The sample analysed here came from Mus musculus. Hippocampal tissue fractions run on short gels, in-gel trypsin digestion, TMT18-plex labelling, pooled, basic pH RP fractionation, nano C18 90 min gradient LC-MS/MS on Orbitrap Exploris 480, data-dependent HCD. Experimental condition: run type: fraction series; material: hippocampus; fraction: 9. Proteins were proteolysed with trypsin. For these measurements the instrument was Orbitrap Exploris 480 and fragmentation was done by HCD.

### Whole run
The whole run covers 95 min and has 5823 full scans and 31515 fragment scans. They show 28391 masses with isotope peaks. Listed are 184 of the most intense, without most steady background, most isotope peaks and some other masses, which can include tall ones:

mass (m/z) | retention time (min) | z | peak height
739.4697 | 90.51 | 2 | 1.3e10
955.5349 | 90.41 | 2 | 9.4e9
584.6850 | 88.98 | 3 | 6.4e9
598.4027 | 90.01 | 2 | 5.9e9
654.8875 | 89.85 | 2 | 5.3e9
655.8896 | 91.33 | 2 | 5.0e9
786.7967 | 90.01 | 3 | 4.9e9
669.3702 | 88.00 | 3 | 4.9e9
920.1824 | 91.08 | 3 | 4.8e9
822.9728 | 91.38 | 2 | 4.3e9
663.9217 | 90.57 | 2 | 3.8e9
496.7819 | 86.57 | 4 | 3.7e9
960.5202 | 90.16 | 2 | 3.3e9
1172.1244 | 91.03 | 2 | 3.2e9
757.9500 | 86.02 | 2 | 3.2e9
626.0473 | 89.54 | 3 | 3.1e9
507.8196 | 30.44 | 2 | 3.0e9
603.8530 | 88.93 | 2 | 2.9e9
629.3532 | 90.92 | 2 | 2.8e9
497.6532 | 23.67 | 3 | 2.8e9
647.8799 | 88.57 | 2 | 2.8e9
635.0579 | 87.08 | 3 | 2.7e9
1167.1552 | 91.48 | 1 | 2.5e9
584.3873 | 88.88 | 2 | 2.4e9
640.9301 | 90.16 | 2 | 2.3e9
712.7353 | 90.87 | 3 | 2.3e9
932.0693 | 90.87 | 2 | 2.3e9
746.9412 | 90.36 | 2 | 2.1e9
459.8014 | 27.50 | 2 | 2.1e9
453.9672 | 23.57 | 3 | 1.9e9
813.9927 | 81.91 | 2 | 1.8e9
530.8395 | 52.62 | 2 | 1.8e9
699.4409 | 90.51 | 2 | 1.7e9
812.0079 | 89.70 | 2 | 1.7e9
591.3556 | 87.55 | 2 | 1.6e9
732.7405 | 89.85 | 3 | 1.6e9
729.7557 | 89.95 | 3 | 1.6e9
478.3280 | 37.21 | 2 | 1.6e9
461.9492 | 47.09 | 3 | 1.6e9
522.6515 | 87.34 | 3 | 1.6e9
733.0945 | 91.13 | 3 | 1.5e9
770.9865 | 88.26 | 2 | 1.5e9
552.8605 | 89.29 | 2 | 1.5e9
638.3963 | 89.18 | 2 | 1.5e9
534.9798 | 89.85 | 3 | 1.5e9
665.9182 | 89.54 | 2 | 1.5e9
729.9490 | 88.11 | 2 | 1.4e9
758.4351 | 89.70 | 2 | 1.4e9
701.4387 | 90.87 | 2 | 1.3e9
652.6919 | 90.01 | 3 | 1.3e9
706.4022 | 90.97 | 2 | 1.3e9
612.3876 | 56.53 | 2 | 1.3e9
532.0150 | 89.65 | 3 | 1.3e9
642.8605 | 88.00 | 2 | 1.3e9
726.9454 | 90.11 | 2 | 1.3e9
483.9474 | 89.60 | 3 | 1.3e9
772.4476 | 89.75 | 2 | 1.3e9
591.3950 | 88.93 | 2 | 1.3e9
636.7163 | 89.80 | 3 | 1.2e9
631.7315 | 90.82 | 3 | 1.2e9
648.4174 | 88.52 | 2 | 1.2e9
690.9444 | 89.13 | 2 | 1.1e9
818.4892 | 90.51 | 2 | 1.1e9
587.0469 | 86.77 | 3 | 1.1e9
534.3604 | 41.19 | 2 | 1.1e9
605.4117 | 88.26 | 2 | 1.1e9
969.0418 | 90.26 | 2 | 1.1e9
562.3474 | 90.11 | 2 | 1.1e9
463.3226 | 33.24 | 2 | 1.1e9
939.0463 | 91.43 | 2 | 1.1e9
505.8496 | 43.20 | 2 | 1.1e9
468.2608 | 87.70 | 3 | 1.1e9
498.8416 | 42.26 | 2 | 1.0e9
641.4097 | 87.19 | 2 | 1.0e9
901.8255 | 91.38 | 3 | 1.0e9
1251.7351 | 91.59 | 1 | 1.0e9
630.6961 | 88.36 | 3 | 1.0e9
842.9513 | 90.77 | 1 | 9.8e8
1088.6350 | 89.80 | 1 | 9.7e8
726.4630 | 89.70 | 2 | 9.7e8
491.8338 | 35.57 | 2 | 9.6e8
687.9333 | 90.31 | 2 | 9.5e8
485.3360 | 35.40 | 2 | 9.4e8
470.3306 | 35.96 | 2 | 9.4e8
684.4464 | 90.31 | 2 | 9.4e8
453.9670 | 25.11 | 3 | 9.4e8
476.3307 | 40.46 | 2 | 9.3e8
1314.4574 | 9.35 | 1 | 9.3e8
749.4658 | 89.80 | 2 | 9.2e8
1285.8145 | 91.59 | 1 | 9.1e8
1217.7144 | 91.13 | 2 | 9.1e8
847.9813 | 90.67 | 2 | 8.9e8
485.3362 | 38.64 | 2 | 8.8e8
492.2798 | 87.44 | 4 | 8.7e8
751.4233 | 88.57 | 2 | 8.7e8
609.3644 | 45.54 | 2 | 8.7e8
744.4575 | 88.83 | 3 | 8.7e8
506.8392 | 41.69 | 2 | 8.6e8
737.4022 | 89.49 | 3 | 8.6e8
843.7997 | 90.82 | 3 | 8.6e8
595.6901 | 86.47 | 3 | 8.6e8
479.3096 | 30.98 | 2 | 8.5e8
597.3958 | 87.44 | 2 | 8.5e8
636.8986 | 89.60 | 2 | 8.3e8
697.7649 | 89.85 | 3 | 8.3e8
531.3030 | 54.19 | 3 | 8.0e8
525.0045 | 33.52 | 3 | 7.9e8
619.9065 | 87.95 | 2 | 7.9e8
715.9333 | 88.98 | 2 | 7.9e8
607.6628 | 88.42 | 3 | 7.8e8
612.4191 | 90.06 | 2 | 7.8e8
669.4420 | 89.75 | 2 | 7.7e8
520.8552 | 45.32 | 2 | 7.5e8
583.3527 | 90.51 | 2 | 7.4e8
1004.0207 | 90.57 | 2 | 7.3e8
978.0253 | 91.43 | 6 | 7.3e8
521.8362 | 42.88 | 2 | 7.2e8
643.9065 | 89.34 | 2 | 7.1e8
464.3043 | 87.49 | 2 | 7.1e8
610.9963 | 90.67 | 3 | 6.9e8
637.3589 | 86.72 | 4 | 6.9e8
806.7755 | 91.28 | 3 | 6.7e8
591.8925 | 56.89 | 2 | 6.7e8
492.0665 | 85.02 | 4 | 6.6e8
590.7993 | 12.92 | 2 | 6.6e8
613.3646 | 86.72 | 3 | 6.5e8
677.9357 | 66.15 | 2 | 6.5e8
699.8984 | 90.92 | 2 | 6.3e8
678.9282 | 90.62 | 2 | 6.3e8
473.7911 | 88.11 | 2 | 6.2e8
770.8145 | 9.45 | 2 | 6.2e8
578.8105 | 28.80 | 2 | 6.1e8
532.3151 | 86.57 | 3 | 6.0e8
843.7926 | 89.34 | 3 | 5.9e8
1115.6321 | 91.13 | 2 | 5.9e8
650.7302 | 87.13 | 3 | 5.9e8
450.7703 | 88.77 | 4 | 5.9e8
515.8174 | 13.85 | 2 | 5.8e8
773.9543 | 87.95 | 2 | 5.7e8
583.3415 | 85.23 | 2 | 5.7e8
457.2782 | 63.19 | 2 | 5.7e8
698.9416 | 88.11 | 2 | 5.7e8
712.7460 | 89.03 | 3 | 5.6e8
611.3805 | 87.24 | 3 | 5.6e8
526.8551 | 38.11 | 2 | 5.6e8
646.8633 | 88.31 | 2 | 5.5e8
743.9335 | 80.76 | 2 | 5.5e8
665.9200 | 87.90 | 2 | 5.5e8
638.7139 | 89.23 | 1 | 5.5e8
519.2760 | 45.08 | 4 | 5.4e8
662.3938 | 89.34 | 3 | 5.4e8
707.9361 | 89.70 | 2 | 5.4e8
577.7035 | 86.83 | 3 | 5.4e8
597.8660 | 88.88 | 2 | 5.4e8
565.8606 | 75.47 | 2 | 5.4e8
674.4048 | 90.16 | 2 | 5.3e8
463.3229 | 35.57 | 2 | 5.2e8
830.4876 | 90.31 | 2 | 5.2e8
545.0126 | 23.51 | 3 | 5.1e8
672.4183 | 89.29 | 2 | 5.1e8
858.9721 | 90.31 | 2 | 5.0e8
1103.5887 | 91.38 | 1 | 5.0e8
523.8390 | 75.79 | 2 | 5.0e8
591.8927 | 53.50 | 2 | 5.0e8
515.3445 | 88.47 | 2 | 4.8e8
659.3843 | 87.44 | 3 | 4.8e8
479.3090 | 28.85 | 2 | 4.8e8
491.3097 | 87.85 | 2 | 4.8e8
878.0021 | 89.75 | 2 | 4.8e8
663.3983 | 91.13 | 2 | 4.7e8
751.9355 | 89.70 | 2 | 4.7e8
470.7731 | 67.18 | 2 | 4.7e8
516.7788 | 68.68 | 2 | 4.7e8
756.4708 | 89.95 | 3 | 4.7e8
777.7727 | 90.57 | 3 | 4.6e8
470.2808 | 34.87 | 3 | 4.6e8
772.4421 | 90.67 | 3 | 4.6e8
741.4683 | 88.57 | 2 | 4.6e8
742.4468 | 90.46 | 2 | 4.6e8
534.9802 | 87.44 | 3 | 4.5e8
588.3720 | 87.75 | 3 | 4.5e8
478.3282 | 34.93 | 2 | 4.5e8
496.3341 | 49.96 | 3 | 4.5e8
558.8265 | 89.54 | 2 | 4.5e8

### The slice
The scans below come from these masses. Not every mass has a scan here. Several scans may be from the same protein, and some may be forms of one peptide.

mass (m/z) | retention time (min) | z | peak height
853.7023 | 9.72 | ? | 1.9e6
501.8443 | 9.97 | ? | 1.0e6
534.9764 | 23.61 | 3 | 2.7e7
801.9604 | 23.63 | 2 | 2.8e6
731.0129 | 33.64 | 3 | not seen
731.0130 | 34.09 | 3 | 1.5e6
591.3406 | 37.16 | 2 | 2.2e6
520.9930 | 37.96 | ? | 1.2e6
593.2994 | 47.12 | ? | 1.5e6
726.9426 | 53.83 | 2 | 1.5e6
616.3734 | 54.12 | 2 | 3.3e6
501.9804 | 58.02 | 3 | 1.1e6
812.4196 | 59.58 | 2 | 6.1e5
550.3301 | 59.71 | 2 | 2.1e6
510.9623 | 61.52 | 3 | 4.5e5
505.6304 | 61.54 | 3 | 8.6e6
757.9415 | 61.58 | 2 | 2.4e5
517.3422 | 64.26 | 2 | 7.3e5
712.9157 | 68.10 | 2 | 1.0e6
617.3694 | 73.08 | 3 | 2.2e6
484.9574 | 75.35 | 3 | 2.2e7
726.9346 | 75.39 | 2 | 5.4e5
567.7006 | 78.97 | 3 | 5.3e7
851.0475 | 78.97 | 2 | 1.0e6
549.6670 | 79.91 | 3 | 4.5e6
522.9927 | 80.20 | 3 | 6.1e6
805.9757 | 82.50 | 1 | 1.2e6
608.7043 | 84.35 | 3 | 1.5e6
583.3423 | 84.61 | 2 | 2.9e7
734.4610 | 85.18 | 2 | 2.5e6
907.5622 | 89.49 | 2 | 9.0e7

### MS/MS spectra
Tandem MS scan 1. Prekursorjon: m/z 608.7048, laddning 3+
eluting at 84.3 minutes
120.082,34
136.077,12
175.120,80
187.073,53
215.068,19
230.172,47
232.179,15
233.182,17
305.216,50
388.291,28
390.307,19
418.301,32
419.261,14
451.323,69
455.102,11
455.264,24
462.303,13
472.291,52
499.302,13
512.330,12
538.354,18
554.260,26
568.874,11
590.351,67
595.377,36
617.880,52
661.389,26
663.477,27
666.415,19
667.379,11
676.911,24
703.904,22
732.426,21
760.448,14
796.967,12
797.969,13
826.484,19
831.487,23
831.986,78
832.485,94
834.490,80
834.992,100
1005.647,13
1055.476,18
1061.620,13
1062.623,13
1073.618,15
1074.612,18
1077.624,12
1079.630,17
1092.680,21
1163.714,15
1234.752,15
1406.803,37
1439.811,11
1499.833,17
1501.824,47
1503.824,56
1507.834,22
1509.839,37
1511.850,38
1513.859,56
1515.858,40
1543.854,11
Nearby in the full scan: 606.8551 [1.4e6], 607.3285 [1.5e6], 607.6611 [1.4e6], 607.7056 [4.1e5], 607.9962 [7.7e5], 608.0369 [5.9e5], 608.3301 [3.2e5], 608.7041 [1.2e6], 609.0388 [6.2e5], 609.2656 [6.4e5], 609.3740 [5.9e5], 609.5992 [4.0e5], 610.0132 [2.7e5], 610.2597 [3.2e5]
Annotation:
175.120 y1+
305.216 tag ion
390.307 a1+
418.301 b1+
455.264 y4-NH3+
472.291 y4+
590.351 b3+
617.880 y9++
661.389 b4+
676.911 b8++
703.904 y11++
732.426 b5+
1005.647 y6+
1092.680 y7+
1163.714 y8+
1234.752 y9+
1406.803 y11+
Call: [TMTpro]-LGDAASTK[TMTpro]PSIR (99%)
Source protein: Coiled-coil domain-containing protein 85C (Ccdc85c, E9Q6B2)

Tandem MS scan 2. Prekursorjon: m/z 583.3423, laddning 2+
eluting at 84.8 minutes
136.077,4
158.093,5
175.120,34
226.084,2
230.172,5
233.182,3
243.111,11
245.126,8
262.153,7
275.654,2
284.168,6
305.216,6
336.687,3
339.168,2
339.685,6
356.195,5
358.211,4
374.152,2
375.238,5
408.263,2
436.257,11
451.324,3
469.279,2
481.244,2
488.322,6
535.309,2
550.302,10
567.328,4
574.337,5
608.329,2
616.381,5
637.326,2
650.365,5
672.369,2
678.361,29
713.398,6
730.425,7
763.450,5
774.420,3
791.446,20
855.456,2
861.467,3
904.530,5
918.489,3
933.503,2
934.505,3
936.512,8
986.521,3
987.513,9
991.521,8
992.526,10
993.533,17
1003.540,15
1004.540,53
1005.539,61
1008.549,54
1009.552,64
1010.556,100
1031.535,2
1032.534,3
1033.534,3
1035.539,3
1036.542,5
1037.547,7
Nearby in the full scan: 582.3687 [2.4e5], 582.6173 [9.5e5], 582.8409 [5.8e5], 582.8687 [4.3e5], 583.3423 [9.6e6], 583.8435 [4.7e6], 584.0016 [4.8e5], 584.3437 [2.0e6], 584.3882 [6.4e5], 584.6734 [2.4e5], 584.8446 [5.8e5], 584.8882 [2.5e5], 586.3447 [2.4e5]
Annotation:
158.093 y1-NH3+
175.120 y1+
245.126 y2-NH3+
262.153 y2+
305.216 tag ion
356.195 internal NQL
358.211 y3-NH3+
375.238 y3+
408.263 a1+
436.257 b1+
469.279 internal NQLL
488.322 y4+
550.302 b2+
574.337 p-H2O++
616.381 y5+
650.365 a3+
678.361 b3+
713.398 y6-NH3+
730.425 y6+
763.450 a4+
774.420 b4-NH3+
791.446 b4+
904.530 b5+
Call: [TMTpro]-MNQLLSR (99%)
Source protein: Synapsin-2 (Syn2, Q64332)

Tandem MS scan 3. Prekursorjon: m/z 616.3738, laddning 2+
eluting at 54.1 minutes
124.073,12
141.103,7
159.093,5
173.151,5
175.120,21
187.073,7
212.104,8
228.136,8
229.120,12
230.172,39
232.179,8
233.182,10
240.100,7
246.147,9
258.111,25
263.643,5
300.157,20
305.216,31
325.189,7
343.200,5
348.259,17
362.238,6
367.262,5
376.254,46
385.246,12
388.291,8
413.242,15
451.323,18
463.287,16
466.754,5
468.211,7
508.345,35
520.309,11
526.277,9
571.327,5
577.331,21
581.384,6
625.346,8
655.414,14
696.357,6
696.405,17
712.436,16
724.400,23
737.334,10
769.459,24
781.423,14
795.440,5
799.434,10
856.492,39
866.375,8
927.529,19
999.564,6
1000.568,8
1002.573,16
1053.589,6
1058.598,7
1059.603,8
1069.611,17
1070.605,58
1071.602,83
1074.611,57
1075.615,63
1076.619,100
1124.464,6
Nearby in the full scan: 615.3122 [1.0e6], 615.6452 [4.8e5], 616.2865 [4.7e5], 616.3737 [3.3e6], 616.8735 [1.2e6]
Annotation:
305.216 tag ion
348.259 a1+
376.254 b1+
451.323 y1+
463.287 b2+
508.345 y2+
520.309 b3+
577.331 b4+
655.414 y3+
696.405 a5+
712.436 y4+
724.400 b5+
769.459 y5+
781.423 b6+
856.492 y6+
Call: [TMTpro]-ASGGFGK[TMTpro] (99%)
Source protein: Leucine-rich repeat protein SHOC-2 (Shoc2, O88520)

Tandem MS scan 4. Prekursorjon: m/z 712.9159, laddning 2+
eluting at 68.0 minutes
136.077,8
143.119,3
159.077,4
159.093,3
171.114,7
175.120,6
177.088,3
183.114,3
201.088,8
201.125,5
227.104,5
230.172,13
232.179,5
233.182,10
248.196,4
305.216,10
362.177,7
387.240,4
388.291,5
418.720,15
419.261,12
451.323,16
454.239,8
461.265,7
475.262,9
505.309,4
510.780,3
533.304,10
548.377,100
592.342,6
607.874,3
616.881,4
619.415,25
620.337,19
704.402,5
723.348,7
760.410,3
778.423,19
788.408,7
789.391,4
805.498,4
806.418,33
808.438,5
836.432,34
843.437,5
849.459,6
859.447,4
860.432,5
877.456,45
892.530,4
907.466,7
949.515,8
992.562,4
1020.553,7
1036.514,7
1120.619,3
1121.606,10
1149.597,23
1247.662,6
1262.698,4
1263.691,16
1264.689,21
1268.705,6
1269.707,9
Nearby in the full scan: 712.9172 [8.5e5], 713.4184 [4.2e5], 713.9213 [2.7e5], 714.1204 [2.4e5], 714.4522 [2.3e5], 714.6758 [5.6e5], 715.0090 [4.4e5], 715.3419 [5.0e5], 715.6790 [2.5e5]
Annotation:
159.093 imm W
305.216 tag ion
419.261 b1+
451.323 y1+
505.309 a2+
533.304 b2+
548.377 y2+
592.342 a3+
619.415 y3+
620.337 b3+
704.402 p-NH3++
778.423 a4+
788.408 b4-H2O+
789.391 b4-NH3+
805.498 y4+
806.418 b4+
849.459 a5+
859.447 b5-H2O+
860.432 b5-NH3+
877.456 b5+
892.530 y5+
Call: [TMTpro]-NNSWAPK[TMTpro] (99%)
Source protein: Protein unc-13 homolog A (Unc13a, Q4KUS2)

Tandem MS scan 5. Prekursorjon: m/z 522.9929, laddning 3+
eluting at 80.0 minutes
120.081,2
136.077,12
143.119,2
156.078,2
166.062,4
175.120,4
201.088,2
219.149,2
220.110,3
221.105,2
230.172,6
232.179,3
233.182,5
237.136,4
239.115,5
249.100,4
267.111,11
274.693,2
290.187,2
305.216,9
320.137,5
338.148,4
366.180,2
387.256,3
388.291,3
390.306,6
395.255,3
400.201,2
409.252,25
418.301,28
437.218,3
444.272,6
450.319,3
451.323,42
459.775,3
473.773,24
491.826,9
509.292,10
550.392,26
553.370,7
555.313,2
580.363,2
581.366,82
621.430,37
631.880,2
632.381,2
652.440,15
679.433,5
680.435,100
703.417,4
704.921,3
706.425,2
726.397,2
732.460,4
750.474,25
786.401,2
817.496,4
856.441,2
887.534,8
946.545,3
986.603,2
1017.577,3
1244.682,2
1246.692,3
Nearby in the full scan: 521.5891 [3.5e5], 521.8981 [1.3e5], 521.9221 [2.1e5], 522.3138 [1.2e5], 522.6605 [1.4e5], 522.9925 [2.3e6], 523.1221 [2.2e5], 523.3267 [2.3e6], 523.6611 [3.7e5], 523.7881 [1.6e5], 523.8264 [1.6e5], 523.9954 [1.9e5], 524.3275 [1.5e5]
Annotation:
136.077 imm Y
201.088 internal EA
237.136 internal VH
239.115 internal HE-CO
249.100 internal HE-H2O
267.111 internal HE
305.216 tag ion
320.137 internal HEA-H2O
338.148 internal HEA
366.180 internal VHE
390.306 a1+
400.201 internal YVH
409.252 b4++
418.301 b1+
437.218 internal VHEA
444.272 y5++
451.323 y1+
473.773 b5++
509.292 b6++
550.392 y2+
553.370 a2+
581.366 b2+
621.430 y3+
652.440 a3+
680.435 b3+
732.460 y4-H2O+
750.474 y4+
817.496 b4+
887.534 y5+
946.545 b5+
986.603 y6+
1017.577 b6+
Call: [TMTpro]-LYVHEAVK[TMTpro] (99%)
Source protein: Plectin (Plec, Q9QXS1)

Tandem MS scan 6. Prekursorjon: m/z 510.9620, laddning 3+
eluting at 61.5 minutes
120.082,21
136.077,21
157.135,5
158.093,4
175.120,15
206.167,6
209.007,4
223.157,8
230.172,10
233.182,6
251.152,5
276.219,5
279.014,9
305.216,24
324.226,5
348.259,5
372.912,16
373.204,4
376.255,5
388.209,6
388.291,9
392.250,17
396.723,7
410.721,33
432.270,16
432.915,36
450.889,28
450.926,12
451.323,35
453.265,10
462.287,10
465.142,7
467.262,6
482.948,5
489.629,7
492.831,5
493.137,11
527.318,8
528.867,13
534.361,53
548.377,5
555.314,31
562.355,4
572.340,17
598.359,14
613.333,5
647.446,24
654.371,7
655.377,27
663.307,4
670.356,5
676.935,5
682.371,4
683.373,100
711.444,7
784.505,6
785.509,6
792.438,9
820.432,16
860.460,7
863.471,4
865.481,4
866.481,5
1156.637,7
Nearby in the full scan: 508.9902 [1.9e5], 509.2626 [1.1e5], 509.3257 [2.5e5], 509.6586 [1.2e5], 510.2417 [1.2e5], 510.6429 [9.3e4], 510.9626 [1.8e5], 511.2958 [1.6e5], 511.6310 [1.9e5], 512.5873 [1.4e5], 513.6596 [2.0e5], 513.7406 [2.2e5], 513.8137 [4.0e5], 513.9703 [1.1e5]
Annotation:
136.077 imm Y
305.216 tag ion
392.250 b1+
410.721 b4++
451.323 y1+
467.262 b5++
489.629 p-CH4SO+++
527.318 a2+
534.361 y2-CH4SO+
555.314 b2+
598.359 y2+
647.446 y3-CH4SO+
655.377 a3+
683.373 b3+
711.444 y3+
784.505 y4-CH4SO+
792.438 a4+
820.432 b4+
Call: [TMTpro]-SYQHIM[Oxidation]K[TMTpro] (99%)
Source protein: Ras-related protein Rab-15 (Rab15, Q8K386)

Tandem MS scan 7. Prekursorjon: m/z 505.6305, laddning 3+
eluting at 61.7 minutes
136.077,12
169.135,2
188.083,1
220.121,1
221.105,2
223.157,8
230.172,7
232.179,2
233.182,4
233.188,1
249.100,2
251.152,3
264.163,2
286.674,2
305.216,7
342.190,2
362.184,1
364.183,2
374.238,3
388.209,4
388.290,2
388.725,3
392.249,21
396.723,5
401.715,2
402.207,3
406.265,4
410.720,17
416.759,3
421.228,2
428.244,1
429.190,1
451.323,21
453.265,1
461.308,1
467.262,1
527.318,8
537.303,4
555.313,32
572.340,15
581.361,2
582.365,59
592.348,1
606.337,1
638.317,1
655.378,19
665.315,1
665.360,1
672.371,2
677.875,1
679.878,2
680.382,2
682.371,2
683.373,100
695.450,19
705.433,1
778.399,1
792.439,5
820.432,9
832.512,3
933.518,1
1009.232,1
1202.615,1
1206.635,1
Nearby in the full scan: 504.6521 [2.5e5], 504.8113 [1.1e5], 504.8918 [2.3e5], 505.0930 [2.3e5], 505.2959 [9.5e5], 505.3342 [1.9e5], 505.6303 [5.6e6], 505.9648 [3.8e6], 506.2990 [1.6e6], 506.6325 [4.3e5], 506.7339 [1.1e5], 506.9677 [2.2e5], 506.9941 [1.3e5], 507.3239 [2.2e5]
Against scan 6, this peptide measures about 15.99 Da lighter. Recurring here: that scan's b1+, b2+, b3+, b4+, b4++, b5++ and y1+. Moved by the same mass: that scan's y2+ to 582.365, y3+ to 695.450.
Annotation:
136.077 imm Y
223.157 internal HI-CO
251.152 internal HI
305.216 tag ion
392.249 b1+
401.715 b4-H2O++
402.207 b4-NH3++
410.720 b4++
416.759 y4++
429.190 internal YQH
451.323 y1+
467.262 b5++
527.318 a2+
537.303 b2-H2O+
555.313 b2+
582.365 y2+
655.378 a3+
665.360 b3-H2O+
683.373 b3+
695.450 y3+
792.439 a4+
820.432 b4+
832.512 y4+
933.518 b5+
Call: [TMTpro]-SYQHIMK[TMTpro] (99%)
Source protein: Ras-related protein Rab-15 (Rab15, Q8K386)

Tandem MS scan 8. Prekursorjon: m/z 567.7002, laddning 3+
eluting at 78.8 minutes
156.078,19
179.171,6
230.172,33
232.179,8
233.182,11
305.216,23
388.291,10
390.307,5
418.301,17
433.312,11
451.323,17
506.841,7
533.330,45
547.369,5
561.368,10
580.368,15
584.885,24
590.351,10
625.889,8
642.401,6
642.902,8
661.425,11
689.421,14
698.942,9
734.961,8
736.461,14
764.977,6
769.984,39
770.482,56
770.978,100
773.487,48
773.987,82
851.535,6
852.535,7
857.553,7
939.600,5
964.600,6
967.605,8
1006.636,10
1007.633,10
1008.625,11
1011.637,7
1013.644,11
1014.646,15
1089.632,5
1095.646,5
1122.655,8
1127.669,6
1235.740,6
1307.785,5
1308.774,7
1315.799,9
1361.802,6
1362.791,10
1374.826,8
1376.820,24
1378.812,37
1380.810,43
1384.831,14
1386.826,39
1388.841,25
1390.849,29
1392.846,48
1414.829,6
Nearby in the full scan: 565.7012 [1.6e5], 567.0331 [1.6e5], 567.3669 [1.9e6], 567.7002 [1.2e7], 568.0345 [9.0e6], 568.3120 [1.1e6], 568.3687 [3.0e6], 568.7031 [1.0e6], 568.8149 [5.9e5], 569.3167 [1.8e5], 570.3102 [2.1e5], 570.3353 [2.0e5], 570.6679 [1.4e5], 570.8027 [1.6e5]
Annotation:
305.216 tag ion
390.307 a1+
418.301 b1+
433.312 y1-H2O+
451.323 y1+
506.841 y3++
533.330 b2+
547.369 y4-H2O++
561.368 b5++
580.368 y2+
584.885 y5++
590.351 b3+
625.889 b6++
642.401 y6++
642.902 y6++ isotope
661.425 a4+
689.421 b4+
Call: [TMTpro]-LDGVK[TMTpro]EK[TMTpro] (99%)
Source protein: Albumin (Alb, P07724)

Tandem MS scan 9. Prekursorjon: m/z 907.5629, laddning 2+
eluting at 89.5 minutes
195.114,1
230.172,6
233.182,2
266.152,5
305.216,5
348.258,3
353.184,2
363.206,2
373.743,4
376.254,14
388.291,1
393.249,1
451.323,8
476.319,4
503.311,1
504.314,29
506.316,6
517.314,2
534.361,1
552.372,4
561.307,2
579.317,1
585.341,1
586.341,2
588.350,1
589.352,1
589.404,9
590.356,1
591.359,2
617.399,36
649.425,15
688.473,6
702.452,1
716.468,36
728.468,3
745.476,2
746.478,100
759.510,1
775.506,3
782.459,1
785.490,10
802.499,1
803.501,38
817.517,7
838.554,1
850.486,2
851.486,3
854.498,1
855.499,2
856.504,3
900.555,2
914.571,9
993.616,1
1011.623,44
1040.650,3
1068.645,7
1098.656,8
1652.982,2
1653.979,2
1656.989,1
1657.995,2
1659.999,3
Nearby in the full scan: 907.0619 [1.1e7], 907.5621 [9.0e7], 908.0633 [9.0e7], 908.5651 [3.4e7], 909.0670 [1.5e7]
Annotation:
195.114 internal PP
266.152 internal PPA
305.216 tag ion
348.258 a1+
353.184 internal SPPA
363.206 internal PPAP
376.254 b1+
451.323 y1+
476.319 a2+
504.314 b2+
506.316 y7++
534.361 y2-H2O+
552.372 y2+
561.307 internal PPAPPT
589.404 a3+
590.356 y9-H2O++
617.399 b3+
649.425 y3+
688.473 a4+
716.468 b4+
728.468 y4-H2O+
746.478 y4+
775.506 a5+
785.490 b5-H2O+
803.501 b5+
817.517 y5+
900.555 b6+
914.571 y6+
993.616 y7-H2O+
1011.623 y7+
1040.650 a8+
1068.645 b8+
1098.656 y8+
Call: [TMTpro]-AQLVSPPAPPTK[TMTpro] (99%)
Source protein: WAS/WASL-interacting protein family member 3 (Wipf3, P0C7L0)

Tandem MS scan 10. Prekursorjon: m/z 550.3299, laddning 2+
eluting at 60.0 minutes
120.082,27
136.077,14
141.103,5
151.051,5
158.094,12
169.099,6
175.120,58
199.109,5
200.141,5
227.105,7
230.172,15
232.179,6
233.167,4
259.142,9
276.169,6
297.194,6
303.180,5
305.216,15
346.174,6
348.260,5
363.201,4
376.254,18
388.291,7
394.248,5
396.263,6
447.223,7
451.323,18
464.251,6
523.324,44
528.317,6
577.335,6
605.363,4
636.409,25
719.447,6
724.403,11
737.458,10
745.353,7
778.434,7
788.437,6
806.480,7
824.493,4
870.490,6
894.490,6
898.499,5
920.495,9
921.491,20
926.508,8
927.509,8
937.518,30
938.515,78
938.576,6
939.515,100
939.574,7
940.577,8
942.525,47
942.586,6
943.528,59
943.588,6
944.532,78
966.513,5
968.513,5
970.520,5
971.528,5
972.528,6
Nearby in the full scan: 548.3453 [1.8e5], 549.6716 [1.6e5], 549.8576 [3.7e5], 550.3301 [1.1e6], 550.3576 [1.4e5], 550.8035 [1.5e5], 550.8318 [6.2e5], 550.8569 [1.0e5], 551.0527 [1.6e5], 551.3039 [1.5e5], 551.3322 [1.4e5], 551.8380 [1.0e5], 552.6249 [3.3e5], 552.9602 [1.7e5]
Annotation:
120.082 imm F
158.094 y1-NH3+
175.120 y1+
259.142 y2-NH3+
276.169 y2+
305.216 tag ion
346.174 y3-NH3+
348.260 a1+
363.201 y3+
376.254 b1+
447.223 y4-NH3+
464.251 y4+
523.324 b2+
577.335 y5+
636.409 b3+
719.447 b4-H2O+
724.403 y6+
737.458 b4+
806.480 b5-H2O+
824.493 b5+
Call: [TMTpro]-AFITSTR (99%)
Source protein: Syntaxin-6 (Stx6, Q9JKK1)

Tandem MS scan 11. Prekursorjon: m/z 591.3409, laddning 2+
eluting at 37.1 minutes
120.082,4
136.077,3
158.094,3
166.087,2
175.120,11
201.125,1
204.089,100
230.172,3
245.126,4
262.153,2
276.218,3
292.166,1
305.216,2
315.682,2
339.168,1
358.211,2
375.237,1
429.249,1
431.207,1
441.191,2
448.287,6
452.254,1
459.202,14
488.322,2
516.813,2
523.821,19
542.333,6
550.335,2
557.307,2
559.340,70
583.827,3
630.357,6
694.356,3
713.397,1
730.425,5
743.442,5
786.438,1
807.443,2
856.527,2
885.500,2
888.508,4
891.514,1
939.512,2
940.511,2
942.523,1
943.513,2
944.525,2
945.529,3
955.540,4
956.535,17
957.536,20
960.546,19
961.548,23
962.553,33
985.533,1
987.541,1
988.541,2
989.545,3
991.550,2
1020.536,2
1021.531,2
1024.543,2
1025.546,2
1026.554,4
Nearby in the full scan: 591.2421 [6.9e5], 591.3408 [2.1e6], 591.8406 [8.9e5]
Relative to scan 2, the neutral mass is about 16.00 Da heavier. Recurring here: scan 2's y1+, y2+, y3+, y4+ and y6+. Shifted by that mass: scan 2's b1+ to 452.254, b3+ to 694.356, b4+ to 807.443.
Annotation:
158.094 y1-NH3+
175.120 y1+
245.126 y2-NH3+
262.153 y2+
305.216 tag ion
358.211 y3-NH3+
375.237 y3+
452.254 b1+
488.322 y4+
559.340 p-CH4SO++
630.357 b3-CH4SO+
694.356 b3+
713.397 y6-NH3+
730.425 y6+
743.442 b4-CH4SO+
807.443 b4+
856.527 b5-CH4SO+
989.545 b6-H2O+
Call: [TMTpro]-M[Oxidation]NQLLSR (90%)
Source protein: Synapsin-2 (Syn2, Q64332)

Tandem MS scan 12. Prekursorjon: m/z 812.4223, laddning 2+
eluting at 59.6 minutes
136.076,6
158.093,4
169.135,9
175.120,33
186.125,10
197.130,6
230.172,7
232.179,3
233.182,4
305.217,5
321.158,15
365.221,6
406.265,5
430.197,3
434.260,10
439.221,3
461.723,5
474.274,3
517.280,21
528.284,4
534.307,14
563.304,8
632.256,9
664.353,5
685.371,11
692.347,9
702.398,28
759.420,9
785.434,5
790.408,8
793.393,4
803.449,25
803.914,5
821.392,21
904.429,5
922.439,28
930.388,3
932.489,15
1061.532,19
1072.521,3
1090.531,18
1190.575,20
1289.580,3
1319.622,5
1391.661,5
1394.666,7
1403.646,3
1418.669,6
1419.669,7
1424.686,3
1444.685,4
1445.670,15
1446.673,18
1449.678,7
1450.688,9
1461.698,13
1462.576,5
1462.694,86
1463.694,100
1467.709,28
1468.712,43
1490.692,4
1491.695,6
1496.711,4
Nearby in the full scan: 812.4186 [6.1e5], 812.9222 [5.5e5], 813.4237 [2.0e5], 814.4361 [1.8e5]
Annotation:
136.076 imm Y
158.093 y1-NH3+
169.135 internal PV-CO
175.120 y1+
197.130 internal PV
305.217 tag ion
321.158 y2-NH3+
365.221 internal PAPV
406.265 a1+
434.260 b1+
517.280 y4-NH3+
528.284 internal PAPVY
534.307 y4+
563.304 b2+
664.353 a3+
685.371 y6-NH3+
692.347 b3+
702.398 y6+
785.434 y7-H2O+
793.393 a4+
803.449 y7+
821.392 b4+
904.429 b5-H2O+
922.439 b5+
932.489 y8+
1061.532 y9+
1072.521 b7-H2O+
1090.531 b7+
1190.575 y10+
Call: [TMTpro]-EEEETPAPVYR (99%)
Source protein: E3 ubiquitin-protein ligase HERC2 (Herc2, Q4U2R1)

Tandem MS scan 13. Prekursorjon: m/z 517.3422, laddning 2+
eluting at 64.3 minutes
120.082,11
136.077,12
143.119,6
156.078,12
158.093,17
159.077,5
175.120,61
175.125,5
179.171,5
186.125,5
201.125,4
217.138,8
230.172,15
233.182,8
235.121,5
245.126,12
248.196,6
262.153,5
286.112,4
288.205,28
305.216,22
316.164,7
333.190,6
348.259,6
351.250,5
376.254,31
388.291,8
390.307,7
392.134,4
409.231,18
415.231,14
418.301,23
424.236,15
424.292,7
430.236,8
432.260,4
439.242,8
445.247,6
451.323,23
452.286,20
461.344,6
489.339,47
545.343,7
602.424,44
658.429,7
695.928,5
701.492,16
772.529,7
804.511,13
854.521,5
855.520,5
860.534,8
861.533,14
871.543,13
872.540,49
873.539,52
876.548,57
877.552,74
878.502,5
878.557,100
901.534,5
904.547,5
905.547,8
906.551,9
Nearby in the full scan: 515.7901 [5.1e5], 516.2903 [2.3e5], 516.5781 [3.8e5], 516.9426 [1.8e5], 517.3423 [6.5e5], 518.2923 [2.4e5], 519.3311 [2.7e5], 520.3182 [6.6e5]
Annotation:
158.093 y1-NH3+
175.120 y1+
245.126 y2-NH3+
262.153 y2+
305.216 tag ion
316.164 y3-NH3+
333.190 y3+
348.259 a1+
376.254 b1+
415.231 y4-NH3+
432.260 y4+
461.344 a2+
489.339 b2+
545.343 y5+
602.424 b3+
658.429 y6+
701.492 b4+
772.529 b5+
Call: [TMTpro]-ALIVASR (99%)
Source protein: Snurportin-1 (Snupn, Q80W37)

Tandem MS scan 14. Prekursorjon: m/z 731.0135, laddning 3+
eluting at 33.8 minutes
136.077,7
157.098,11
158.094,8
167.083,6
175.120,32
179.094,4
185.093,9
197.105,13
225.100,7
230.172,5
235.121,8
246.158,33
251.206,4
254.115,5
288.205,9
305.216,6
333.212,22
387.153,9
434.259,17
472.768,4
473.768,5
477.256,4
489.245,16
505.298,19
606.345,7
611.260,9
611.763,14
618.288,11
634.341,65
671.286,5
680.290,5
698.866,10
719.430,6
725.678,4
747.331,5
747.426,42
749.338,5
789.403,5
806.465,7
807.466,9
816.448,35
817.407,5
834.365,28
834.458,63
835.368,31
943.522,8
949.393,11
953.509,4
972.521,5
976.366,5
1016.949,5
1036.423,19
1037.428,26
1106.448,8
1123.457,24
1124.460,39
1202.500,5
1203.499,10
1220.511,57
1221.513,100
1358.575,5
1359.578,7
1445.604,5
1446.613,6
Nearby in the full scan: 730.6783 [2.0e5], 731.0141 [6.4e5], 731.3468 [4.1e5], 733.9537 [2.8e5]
Annotation:
157.098 internal PS-CO
158.094 y1-NH3+
167.083 internal PS-H2O
175.120 y1+
185.093 internal PS
197.105 internal SH-CO
225.100 internal SH
235.121 internal HP
246.158 y2+
305.216 tag ion
387.153 internal PSSD
434.259 b1+
477.256 b6-H2O++
489.245 y4+
505.298 b2+
606.345 a3+
618.288 y5+
634.341 b3+
719.430 a4+
747.331 y6+
747.426 b4+
806.465 a5+
816.448 b5-H2O+
834.365 y7+
834.458 b5+
949.393 y8+
953.509 b6-H2O+
1036.423 y9+
1123.457 y10+
1202.500 y11-H2O+
1220.511 y11+
Call: [TMTpro]-EAELSHPSSDSEENEAR (99%)
Source protein: Transient receptor potential cation channel subfamily M member 3 (Trpm3, J9SQF3)

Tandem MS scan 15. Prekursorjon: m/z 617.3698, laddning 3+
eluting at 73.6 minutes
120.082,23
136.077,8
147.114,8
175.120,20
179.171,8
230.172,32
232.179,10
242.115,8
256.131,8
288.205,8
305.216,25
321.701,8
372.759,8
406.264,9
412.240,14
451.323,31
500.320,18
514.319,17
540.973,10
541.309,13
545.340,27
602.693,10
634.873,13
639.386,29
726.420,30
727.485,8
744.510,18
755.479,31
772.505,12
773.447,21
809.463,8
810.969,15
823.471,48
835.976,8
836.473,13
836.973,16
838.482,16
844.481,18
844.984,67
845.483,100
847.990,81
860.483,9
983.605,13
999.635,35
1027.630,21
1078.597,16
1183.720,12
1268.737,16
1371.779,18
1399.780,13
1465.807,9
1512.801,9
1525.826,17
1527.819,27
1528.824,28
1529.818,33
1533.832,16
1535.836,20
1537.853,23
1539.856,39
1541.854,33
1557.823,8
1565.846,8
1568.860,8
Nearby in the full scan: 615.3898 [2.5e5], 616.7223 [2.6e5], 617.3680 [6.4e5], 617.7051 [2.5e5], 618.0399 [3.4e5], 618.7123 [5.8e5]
Annotation:
242.115 internal PSG
256.131 internal PGT
305.216 tag ion
321.701 b3-NH3++
406.264 b1+
412.240 y5++
451.323 y1+
514.319 b7++
545.340 b2-NH3+
634.873 b10++
639.386 y3+
726.420 y4+
744.510 a4+
755.479 b4-NH3+
772.505 b4+
823.471 y5+
999.635 a7+
1027.630 b7+
1078.597 y8+
1268.737 b10+
1371.779 a11+
1399.780 b11+
Call: [TMTpro]-TRPLPGTPSGMK[TMTpro] (99%)
Source protein: Cytospin-B (Specc1, Q5SXY1)

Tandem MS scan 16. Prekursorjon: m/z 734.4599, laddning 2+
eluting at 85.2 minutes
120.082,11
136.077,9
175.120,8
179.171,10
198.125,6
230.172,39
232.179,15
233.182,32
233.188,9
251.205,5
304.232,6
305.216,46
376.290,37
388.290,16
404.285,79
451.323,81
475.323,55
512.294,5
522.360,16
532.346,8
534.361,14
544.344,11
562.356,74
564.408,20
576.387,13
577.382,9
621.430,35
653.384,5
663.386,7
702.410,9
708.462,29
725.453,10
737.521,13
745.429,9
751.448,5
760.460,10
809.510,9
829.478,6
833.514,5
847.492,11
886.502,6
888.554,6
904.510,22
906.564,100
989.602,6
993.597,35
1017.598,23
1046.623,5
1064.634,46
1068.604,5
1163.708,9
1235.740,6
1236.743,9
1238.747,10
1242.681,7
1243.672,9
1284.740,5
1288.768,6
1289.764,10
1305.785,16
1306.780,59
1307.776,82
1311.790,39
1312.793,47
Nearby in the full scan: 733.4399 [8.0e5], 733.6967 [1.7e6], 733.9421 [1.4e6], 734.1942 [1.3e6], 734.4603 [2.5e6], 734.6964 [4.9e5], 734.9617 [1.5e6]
Annotation:
305.216 tag ion
376.290 a1+
404.285 b1+
451.323 y1+
475.323 b2+
534.361 a3+
544.344 b3-H2O+
562.356 b3+
564.408 y2+
621.430 y3+
708.462 y4+
725.453 p-H2O++
760.460 b5+
809.510 y5+
829.478 b6-H2O+
847.492 b6+
886.502 b7-H2O+
888.554 y6-H2O+
904.510 b7+
906.564 y6+
989.602 a8+
993.597 y7+
1017.598 b8+
1046.623 y8-H2O+
1064.634 y8+
Call: [TMTpro]-VASPTSGLK[TMTpro] (99%)
Source protein: Insulin receptor substrate 2 (Irs2, P81122)

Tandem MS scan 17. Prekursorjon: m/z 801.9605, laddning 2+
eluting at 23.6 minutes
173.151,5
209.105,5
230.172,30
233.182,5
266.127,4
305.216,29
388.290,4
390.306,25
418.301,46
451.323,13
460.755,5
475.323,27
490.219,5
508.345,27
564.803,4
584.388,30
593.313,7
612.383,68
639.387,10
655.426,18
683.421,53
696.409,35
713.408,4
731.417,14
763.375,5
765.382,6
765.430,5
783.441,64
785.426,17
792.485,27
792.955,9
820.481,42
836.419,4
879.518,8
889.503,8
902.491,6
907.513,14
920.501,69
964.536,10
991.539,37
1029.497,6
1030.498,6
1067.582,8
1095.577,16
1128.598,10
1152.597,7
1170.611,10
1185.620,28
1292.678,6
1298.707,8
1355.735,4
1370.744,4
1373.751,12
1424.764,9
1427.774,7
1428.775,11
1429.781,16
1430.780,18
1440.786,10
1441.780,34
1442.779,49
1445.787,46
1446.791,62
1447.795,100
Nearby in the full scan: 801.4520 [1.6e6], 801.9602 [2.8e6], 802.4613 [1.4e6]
Annotation:
209.105 internal HA
266.127 internal GHA
305.216 tag ion
390.306 a1+
418.301 b1+
451.323 y1+
460.755 y6++
475.323 b2+
508.345 y2+
564.803 y8++
584.388 a3+
593.313 y9++
612.383 b3+
639.387 y3+
655.426 a4+
683.421 b4+
696.409 y4+
765.430 y5-H2O+
783.441 y5+
792.485 a5+
792.955 p-H2O++
820.481 b5+
879.518 a6+
889.503 b6-H2O+
902.491 y6-H2O+
907.513 b6+
920.501 y6+
964.536 b7+
991.539 y7+
1067.582 a8+
1095.577 b8+
1128.598 y8+
1152.597 b9+
1185.620 y9+
Call: [TMTpro]-IGHAHSGMGK[TMTpro] (99%)
Source protein: Synapsin-2 (Syn2, Q64332)

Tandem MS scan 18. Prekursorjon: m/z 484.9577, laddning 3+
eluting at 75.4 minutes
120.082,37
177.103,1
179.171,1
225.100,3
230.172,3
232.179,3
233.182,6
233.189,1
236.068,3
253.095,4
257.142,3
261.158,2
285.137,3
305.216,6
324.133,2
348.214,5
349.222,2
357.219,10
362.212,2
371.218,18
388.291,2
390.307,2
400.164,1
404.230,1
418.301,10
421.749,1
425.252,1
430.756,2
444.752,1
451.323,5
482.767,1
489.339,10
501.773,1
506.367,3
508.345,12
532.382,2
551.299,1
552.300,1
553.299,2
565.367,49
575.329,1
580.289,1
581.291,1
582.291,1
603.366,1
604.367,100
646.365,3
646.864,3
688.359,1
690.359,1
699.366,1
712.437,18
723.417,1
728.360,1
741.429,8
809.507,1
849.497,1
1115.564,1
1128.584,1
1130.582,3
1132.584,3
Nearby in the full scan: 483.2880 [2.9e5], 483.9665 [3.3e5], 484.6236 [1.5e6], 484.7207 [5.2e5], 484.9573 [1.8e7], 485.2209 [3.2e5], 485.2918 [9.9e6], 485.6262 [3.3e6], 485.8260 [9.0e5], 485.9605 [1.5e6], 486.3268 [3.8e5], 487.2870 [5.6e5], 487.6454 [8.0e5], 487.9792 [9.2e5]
Annotation:
120.082 imm F
225.100 internal DH-CO
253.095 internal DH
257.142 internal HF-CO
285.137 internal HF
305.216 tag ion
324.133 internal ADH
362.212 b4-H2O++
371.218 b4++
390.307 a1+
400.164 internal DHF
418.301 b1+
425.252 y5++
444.752 b5++
451.323 y1+
482.767 y6++
489.339 b2+
501.773 b7++
508.345 y2+
565.367 y3+
604.367 b3+
712.437 y4+
723.417 b4-H2O+
741.429 b4+
849.497 y5+
Call: [TMTpro]-LADHFGGK[TMTpro] (99%)
Source protein: Putative RNA-binding protein Luc7-like 1 (Luc7l, Q9CYI4) (or a close relative)

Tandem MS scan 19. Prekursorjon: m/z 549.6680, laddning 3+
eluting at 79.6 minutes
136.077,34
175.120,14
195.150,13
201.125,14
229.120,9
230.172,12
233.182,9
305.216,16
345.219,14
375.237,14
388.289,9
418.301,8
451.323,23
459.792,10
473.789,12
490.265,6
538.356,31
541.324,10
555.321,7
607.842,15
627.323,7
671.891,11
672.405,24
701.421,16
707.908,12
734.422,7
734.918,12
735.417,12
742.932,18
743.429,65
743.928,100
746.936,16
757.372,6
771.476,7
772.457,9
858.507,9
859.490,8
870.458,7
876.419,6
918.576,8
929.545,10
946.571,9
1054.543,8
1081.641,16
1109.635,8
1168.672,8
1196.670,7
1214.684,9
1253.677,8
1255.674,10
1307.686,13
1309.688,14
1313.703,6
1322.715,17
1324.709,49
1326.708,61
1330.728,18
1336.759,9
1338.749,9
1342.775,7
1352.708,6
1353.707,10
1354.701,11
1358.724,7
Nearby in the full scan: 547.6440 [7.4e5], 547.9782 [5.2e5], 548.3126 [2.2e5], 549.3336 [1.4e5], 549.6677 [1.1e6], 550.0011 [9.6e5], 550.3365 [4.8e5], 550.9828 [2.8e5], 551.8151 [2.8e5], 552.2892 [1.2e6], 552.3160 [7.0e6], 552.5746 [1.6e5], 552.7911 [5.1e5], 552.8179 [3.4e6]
Annotation:
136.077 imm Y
305.216 tag ion
345.219 b3++
418.301 b1+
451.323 y1+
473.789 b6++
538.356 y2+
555.321 b7++
672.405 b3-NH3+
701.421 y3+
771.476 b4-NH3+
772.457 y4+
858.507 b5-NH3+
859.490 y5+
918.576 a6+
929.545 b6-NH3+
946.571 b6+
1081.641 a7+
1109.635 b7+
1168.672 a8+
1196.670 b8+
Call: [TMTpro]-LRDVSAYSK[TMTpro] (99%)
Source protein: Plectin (Plec, Q9QXS1)

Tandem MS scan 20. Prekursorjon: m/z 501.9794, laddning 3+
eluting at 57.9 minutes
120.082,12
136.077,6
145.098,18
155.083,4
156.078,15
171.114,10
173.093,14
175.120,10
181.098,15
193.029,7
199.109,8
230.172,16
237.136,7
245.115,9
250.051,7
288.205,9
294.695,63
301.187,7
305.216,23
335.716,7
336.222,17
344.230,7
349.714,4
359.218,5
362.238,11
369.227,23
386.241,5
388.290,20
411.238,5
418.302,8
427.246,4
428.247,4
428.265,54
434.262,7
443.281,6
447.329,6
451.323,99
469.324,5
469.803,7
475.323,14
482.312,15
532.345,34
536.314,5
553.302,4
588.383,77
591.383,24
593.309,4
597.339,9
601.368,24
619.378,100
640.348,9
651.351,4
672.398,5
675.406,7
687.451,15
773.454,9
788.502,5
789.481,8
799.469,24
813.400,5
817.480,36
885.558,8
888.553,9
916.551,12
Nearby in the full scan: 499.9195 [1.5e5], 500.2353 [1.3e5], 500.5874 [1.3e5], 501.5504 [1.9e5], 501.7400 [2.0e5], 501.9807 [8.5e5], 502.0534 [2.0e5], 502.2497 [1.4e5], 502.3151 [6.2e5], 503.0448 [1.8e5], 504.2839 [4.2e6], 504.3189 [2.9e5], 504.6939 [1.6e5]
Annotation:
171.114 internal LG
181.098 internal PT-H2O
199.109 internal PT
237.136 internal VH
294.695 y2++
305.216 tag ion
335.716 y3-NH3++
344.230 y3++
362.238 b1+
386.241 y4-NH3++
443.281 y5++
447.329 a2+
451.323 y1+
475.323 b2+
532.345 b3+
588.383 y2+
591.383 a4+
601.368 b4-H2O+
619.378 b4+
687.451 y3+
788.502 y4+
789.481 a6+
799.469 b6-H2O+
817.480 b6+
885.558 y5+
888.553 a7+
916.551 b7+
Call: [TMTpro]-GLGSPTVHK[TMTpro] (99%)
Source protein: Fibroblast growth factor receptor 3 (Fgfr3, Q61851)

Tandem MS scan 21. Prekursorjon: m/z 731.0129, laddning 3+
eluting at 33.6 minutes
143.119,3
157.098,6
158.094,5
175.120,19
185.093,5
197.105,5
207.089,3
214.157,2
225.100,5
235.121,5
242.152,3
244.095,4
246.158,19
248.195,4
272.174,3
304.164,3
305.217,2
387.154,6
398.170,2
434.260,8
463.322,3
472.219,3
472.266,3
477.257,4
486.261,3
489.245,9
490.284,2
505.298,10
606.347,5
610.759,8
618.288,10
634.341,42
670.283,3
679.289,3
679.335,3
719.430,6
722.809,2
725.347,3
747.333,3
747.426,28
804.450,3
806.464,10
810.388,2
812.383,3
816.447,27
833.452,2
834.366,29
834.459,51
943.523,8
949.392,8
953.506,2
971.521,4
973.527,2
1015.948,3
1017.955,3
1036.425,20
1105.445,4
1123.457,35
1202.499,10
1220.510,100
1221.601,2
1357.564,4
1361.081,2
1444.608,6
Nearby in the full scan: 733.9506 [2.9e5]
The same precursor as scan 14 and at about the same time. Shared peaks include that scan's y4+, y5+, y6+, y7+, y8+, y9+, y10+ and y11+.
Annotation:
157.098 internal PS-CO
158.094 y1-NH3+
175.120 y1+
185.093 internal PS
197.105 internal SH-CO
207.089 internal SH-H2O
225.100 internal SH
235.121 internal HP
244.095 internal EN
246.158 y2+
305.217 tag ion
387.154 internal PSSD
434.260 b1+
472.219 y4-NH3+
477.257 b6-H2O++
486.261 b6++
489.245 y4+
505.298 b2+
606.347 a3+
610.759 y11++
618.288 y5+
634.341 b3+
670.283 y12-H2O++
679.289 y12++
679.335 b10++
719.430 a4+
722.809 y13++
747.333 y6+
747.426 b4+
806.464 a5+
816.447 b5-H2O+
834.366 y7+
834.459 b5+
943.523 a6+
949.392 y8+
953.506 b6-H2O+
971.521 b6+
1036.425 y9+
1105.445 y10-H2O+
1123.457 y10+
1202.499 y11-H2O+
1220.510 y11+
1357.564 y12+
1444.608 y13+
Call: [TMTpro]-EAELSHPSSDSEENEAR (99%)
Source protein: Transient receptor potential cation channel subfamily M member 3 (Trpm3, J9SQF3)

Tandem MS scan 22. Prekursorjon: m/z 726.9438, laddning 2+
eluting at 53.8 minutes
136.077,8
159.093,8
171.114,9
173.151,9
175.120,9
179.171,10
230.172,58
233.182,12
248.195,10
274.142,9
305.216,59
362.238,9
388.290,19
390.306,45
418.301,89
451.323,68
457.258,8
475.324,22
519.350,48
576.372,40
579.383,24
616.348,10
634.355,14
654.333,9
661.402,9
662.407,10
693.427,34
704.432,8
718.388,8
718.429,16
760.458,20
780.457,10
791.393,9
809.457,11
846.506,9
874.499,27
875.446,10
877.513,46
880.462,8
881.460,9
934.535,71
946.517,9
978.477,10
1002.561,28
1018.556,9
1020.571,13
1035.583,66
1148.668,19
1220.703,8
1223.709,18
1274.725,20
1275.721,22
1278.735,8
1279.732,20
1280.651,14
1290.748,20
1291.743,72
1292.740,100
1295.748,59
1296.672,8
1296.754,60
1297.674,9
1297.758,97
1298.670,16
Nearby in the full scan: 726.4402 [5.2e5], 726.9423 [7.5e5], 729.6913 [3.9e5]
Annotation:
305.216 tag ion
390.306 a1+
418.301 b1+
451.323 y1+
519.350 b2+
576.372 b3+
579.383 y2+
693.427 y3+
718.429 p-NH3++
760.458 b5+
780.457 y4+
846.506 a6+
874.499 b6+
877.513 y5+
934.535 y6+
1002.561 b7+
1018.556 y7-NH3+
1035.583 y7+
Call: [TMTpro]-LTGPSNQK[TMTpro] (99%)
Source protein: Secretogranin-2 (Scg2, Q03517)

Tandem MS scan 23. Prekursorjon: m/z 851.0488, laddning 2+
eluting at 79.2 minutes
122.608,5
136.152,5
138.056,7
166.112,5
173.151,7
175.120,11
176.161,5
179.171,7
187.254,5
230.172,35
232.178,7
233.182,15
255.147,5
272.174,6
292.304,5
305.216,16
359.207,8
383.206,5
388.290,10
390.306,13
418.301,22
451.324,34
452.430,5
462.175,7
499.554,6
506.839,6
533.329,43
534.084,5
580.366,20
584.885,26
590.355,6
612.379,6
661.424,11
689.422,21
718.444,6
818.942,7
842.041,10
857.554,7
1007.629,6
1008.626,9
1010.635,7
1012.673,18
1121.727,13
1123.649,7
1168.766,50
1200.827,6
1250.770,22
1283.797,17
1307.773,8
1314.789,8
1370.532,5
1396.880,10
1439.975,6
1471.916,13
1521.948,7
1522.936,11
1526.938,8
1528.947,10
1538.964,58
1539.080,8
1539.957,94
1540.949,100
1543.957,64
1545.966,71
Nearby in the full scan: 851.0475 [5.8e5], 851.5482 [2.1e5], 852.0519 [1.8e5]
The same neutral mass as scan 8, in a different charge state and at about the same time. Recurring here: that scan's b1+, b2+, b3+, b4+, y1+, y2+ and y5++.
Annotation:
305.216 tag ion
390.306 a1+
418.301 b1+
451.324 y1+
533.329 b2+
580.366 y2+
584.885 y5++
590.355 b3+
661.424 a4+
689.422 b4+
718.444 internal GVK[TMTpro]E
842.041 p-H2O++
1012.673 y3+
1121.727 b5+
1168.766 y5+
1250.770 b6+
1283.797 y6+
Call: [TMTpro]-LDGVK[TMTpro]EK[TMTpro] (98%)
Source protein: Albumin (Alb, P07724)

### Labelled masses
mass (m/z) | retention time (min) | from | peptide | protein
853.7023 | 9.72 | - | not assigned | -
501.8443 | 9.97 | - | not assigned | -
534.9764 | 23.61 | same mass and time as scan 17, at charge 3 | [TMTpro]-IGHAHSGMGK[TMTpro] | Syn2
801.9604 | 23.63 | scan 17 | [TMTpro]-IGHAHSGMGK[TMTpro] | Syn2
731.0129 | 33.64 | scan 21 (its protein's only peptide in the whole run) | [TMTpro]-EAELSHPSSDSEENEAR | Trpm3 (rests on one peptide)
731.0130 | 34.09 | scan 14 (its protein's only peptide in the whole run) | [TMTpro]-EAELSHPSSDSEENEAR | Trpm3 (rests on one peptide)
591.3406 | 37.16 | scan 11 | [TMTpro]-M[Oxidation]NQLLSR | Syn2
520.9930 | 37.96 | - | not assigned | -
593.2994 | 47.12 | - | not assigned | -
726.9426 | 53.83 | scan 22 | [TMTpro]-LTGPSNQK[TMTpro] | Scg2
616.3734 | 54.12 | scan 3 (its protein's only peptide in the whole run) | [TMTpro]-ASGGFGK[TMTpro] | Shoc2 (rests on one peptide)
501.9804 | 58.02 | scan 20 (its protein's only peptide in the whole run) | [TMTpro]-GLGSPTVHK[TMTpro] | Fgfr3 (rests on one peptide)
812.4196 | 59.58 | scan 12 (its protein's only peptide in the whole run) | [TMTpro]-EEEETPAPVYR | Herc2 (rests on one peptide)
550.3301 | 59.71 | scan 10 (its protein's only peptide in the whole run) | [TMTpro]-AFITSTR | Stx6 (rests on one peptide)
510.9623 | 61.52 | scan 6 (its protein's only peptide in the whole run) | [TMTpro]-SYQHIM[Oxidation]K[TMTpro] | Rab15 (rests on one peptide)
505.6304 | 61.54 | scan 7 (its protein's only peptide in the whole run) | [TMTpro]-SYQHIMK[TMTpro] | Rab15 (rests on one peptide)
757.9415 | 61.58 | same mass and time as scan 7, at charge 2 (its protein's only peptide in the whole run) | [TMTpro]-SYQHIMK[TMTpro] | Rab15 (rests on one peptide)
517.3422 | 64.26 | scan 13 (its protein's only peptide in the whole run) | [TMTpro]-ALIVASR | Snupn (rests on one peptide)
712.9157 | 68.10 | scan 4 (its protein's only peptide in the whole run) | [TMTpro]-NNSWAPK[TMTpro] | Unc13a (rests on one peptide)
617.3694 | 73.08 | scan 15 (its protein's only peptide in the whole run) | [TMTpro]-TRPLPGTPSGMK[TMTpro] | Specc1 (rests on one peptide)
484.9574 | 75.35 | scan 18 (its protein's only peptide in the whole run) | [TMTpro]-LADHFGGK[TMTpro] | Luc7l (or a close relative) (rests on one peptide)
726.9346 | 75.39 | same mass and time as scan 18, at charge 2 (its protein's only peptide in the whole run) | [TMTpro]-LADHFGGK[TMTpro] | Luc7l (or a close relative) (rests on one peptide)
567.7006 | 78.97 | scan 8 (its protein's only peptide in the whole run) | [TMTpro]-LDGVK[TMTpro]EK[TMTpro] | Alb (rests on one peptide)
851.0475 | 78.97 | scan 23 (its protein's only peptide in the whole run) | [TMTpro]-LDGVK[TMTpro]EK[TMTpro] | Alb (rests on one peptide)
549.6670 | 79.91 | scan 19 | [TMTpro]-LRDVSAYSK[TMTpro] | Plec
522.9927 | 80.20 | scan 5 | [TMTpro]-LYVHEAVK[TMTpro] | Plec
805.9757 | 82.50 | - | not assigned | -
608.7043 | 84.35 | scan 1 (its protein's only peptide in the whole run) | [TMTpro]-LGDAASTK[TMTpro]PSIR | Ccdc85c (rests on one peptide)
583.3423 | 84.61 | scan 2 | [TMTpro]-MNQLLSR | Syn2
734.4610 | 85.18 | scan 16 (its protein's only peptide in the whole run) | [TMTpro]-VASPTSGLK[TMTpro] | Irs2 (rests on one peptide)
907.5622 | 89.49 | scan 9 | [TMTpro]-AQLVSPPAPPTK[TMTpro] | Wipf3

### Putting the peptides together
- Scans 2, 11 and 17: 2 peptides of Synapsin-2 (Syn2, Q64332). These scans cover residues 271-280 and 415-421 of its 586 residues.
- Scans 5 and 19: 2 peptides of Plectin (Plec, Q9QXS1). These scans cover residues 3551-3558 and 4569-4577 of its 4691 residues.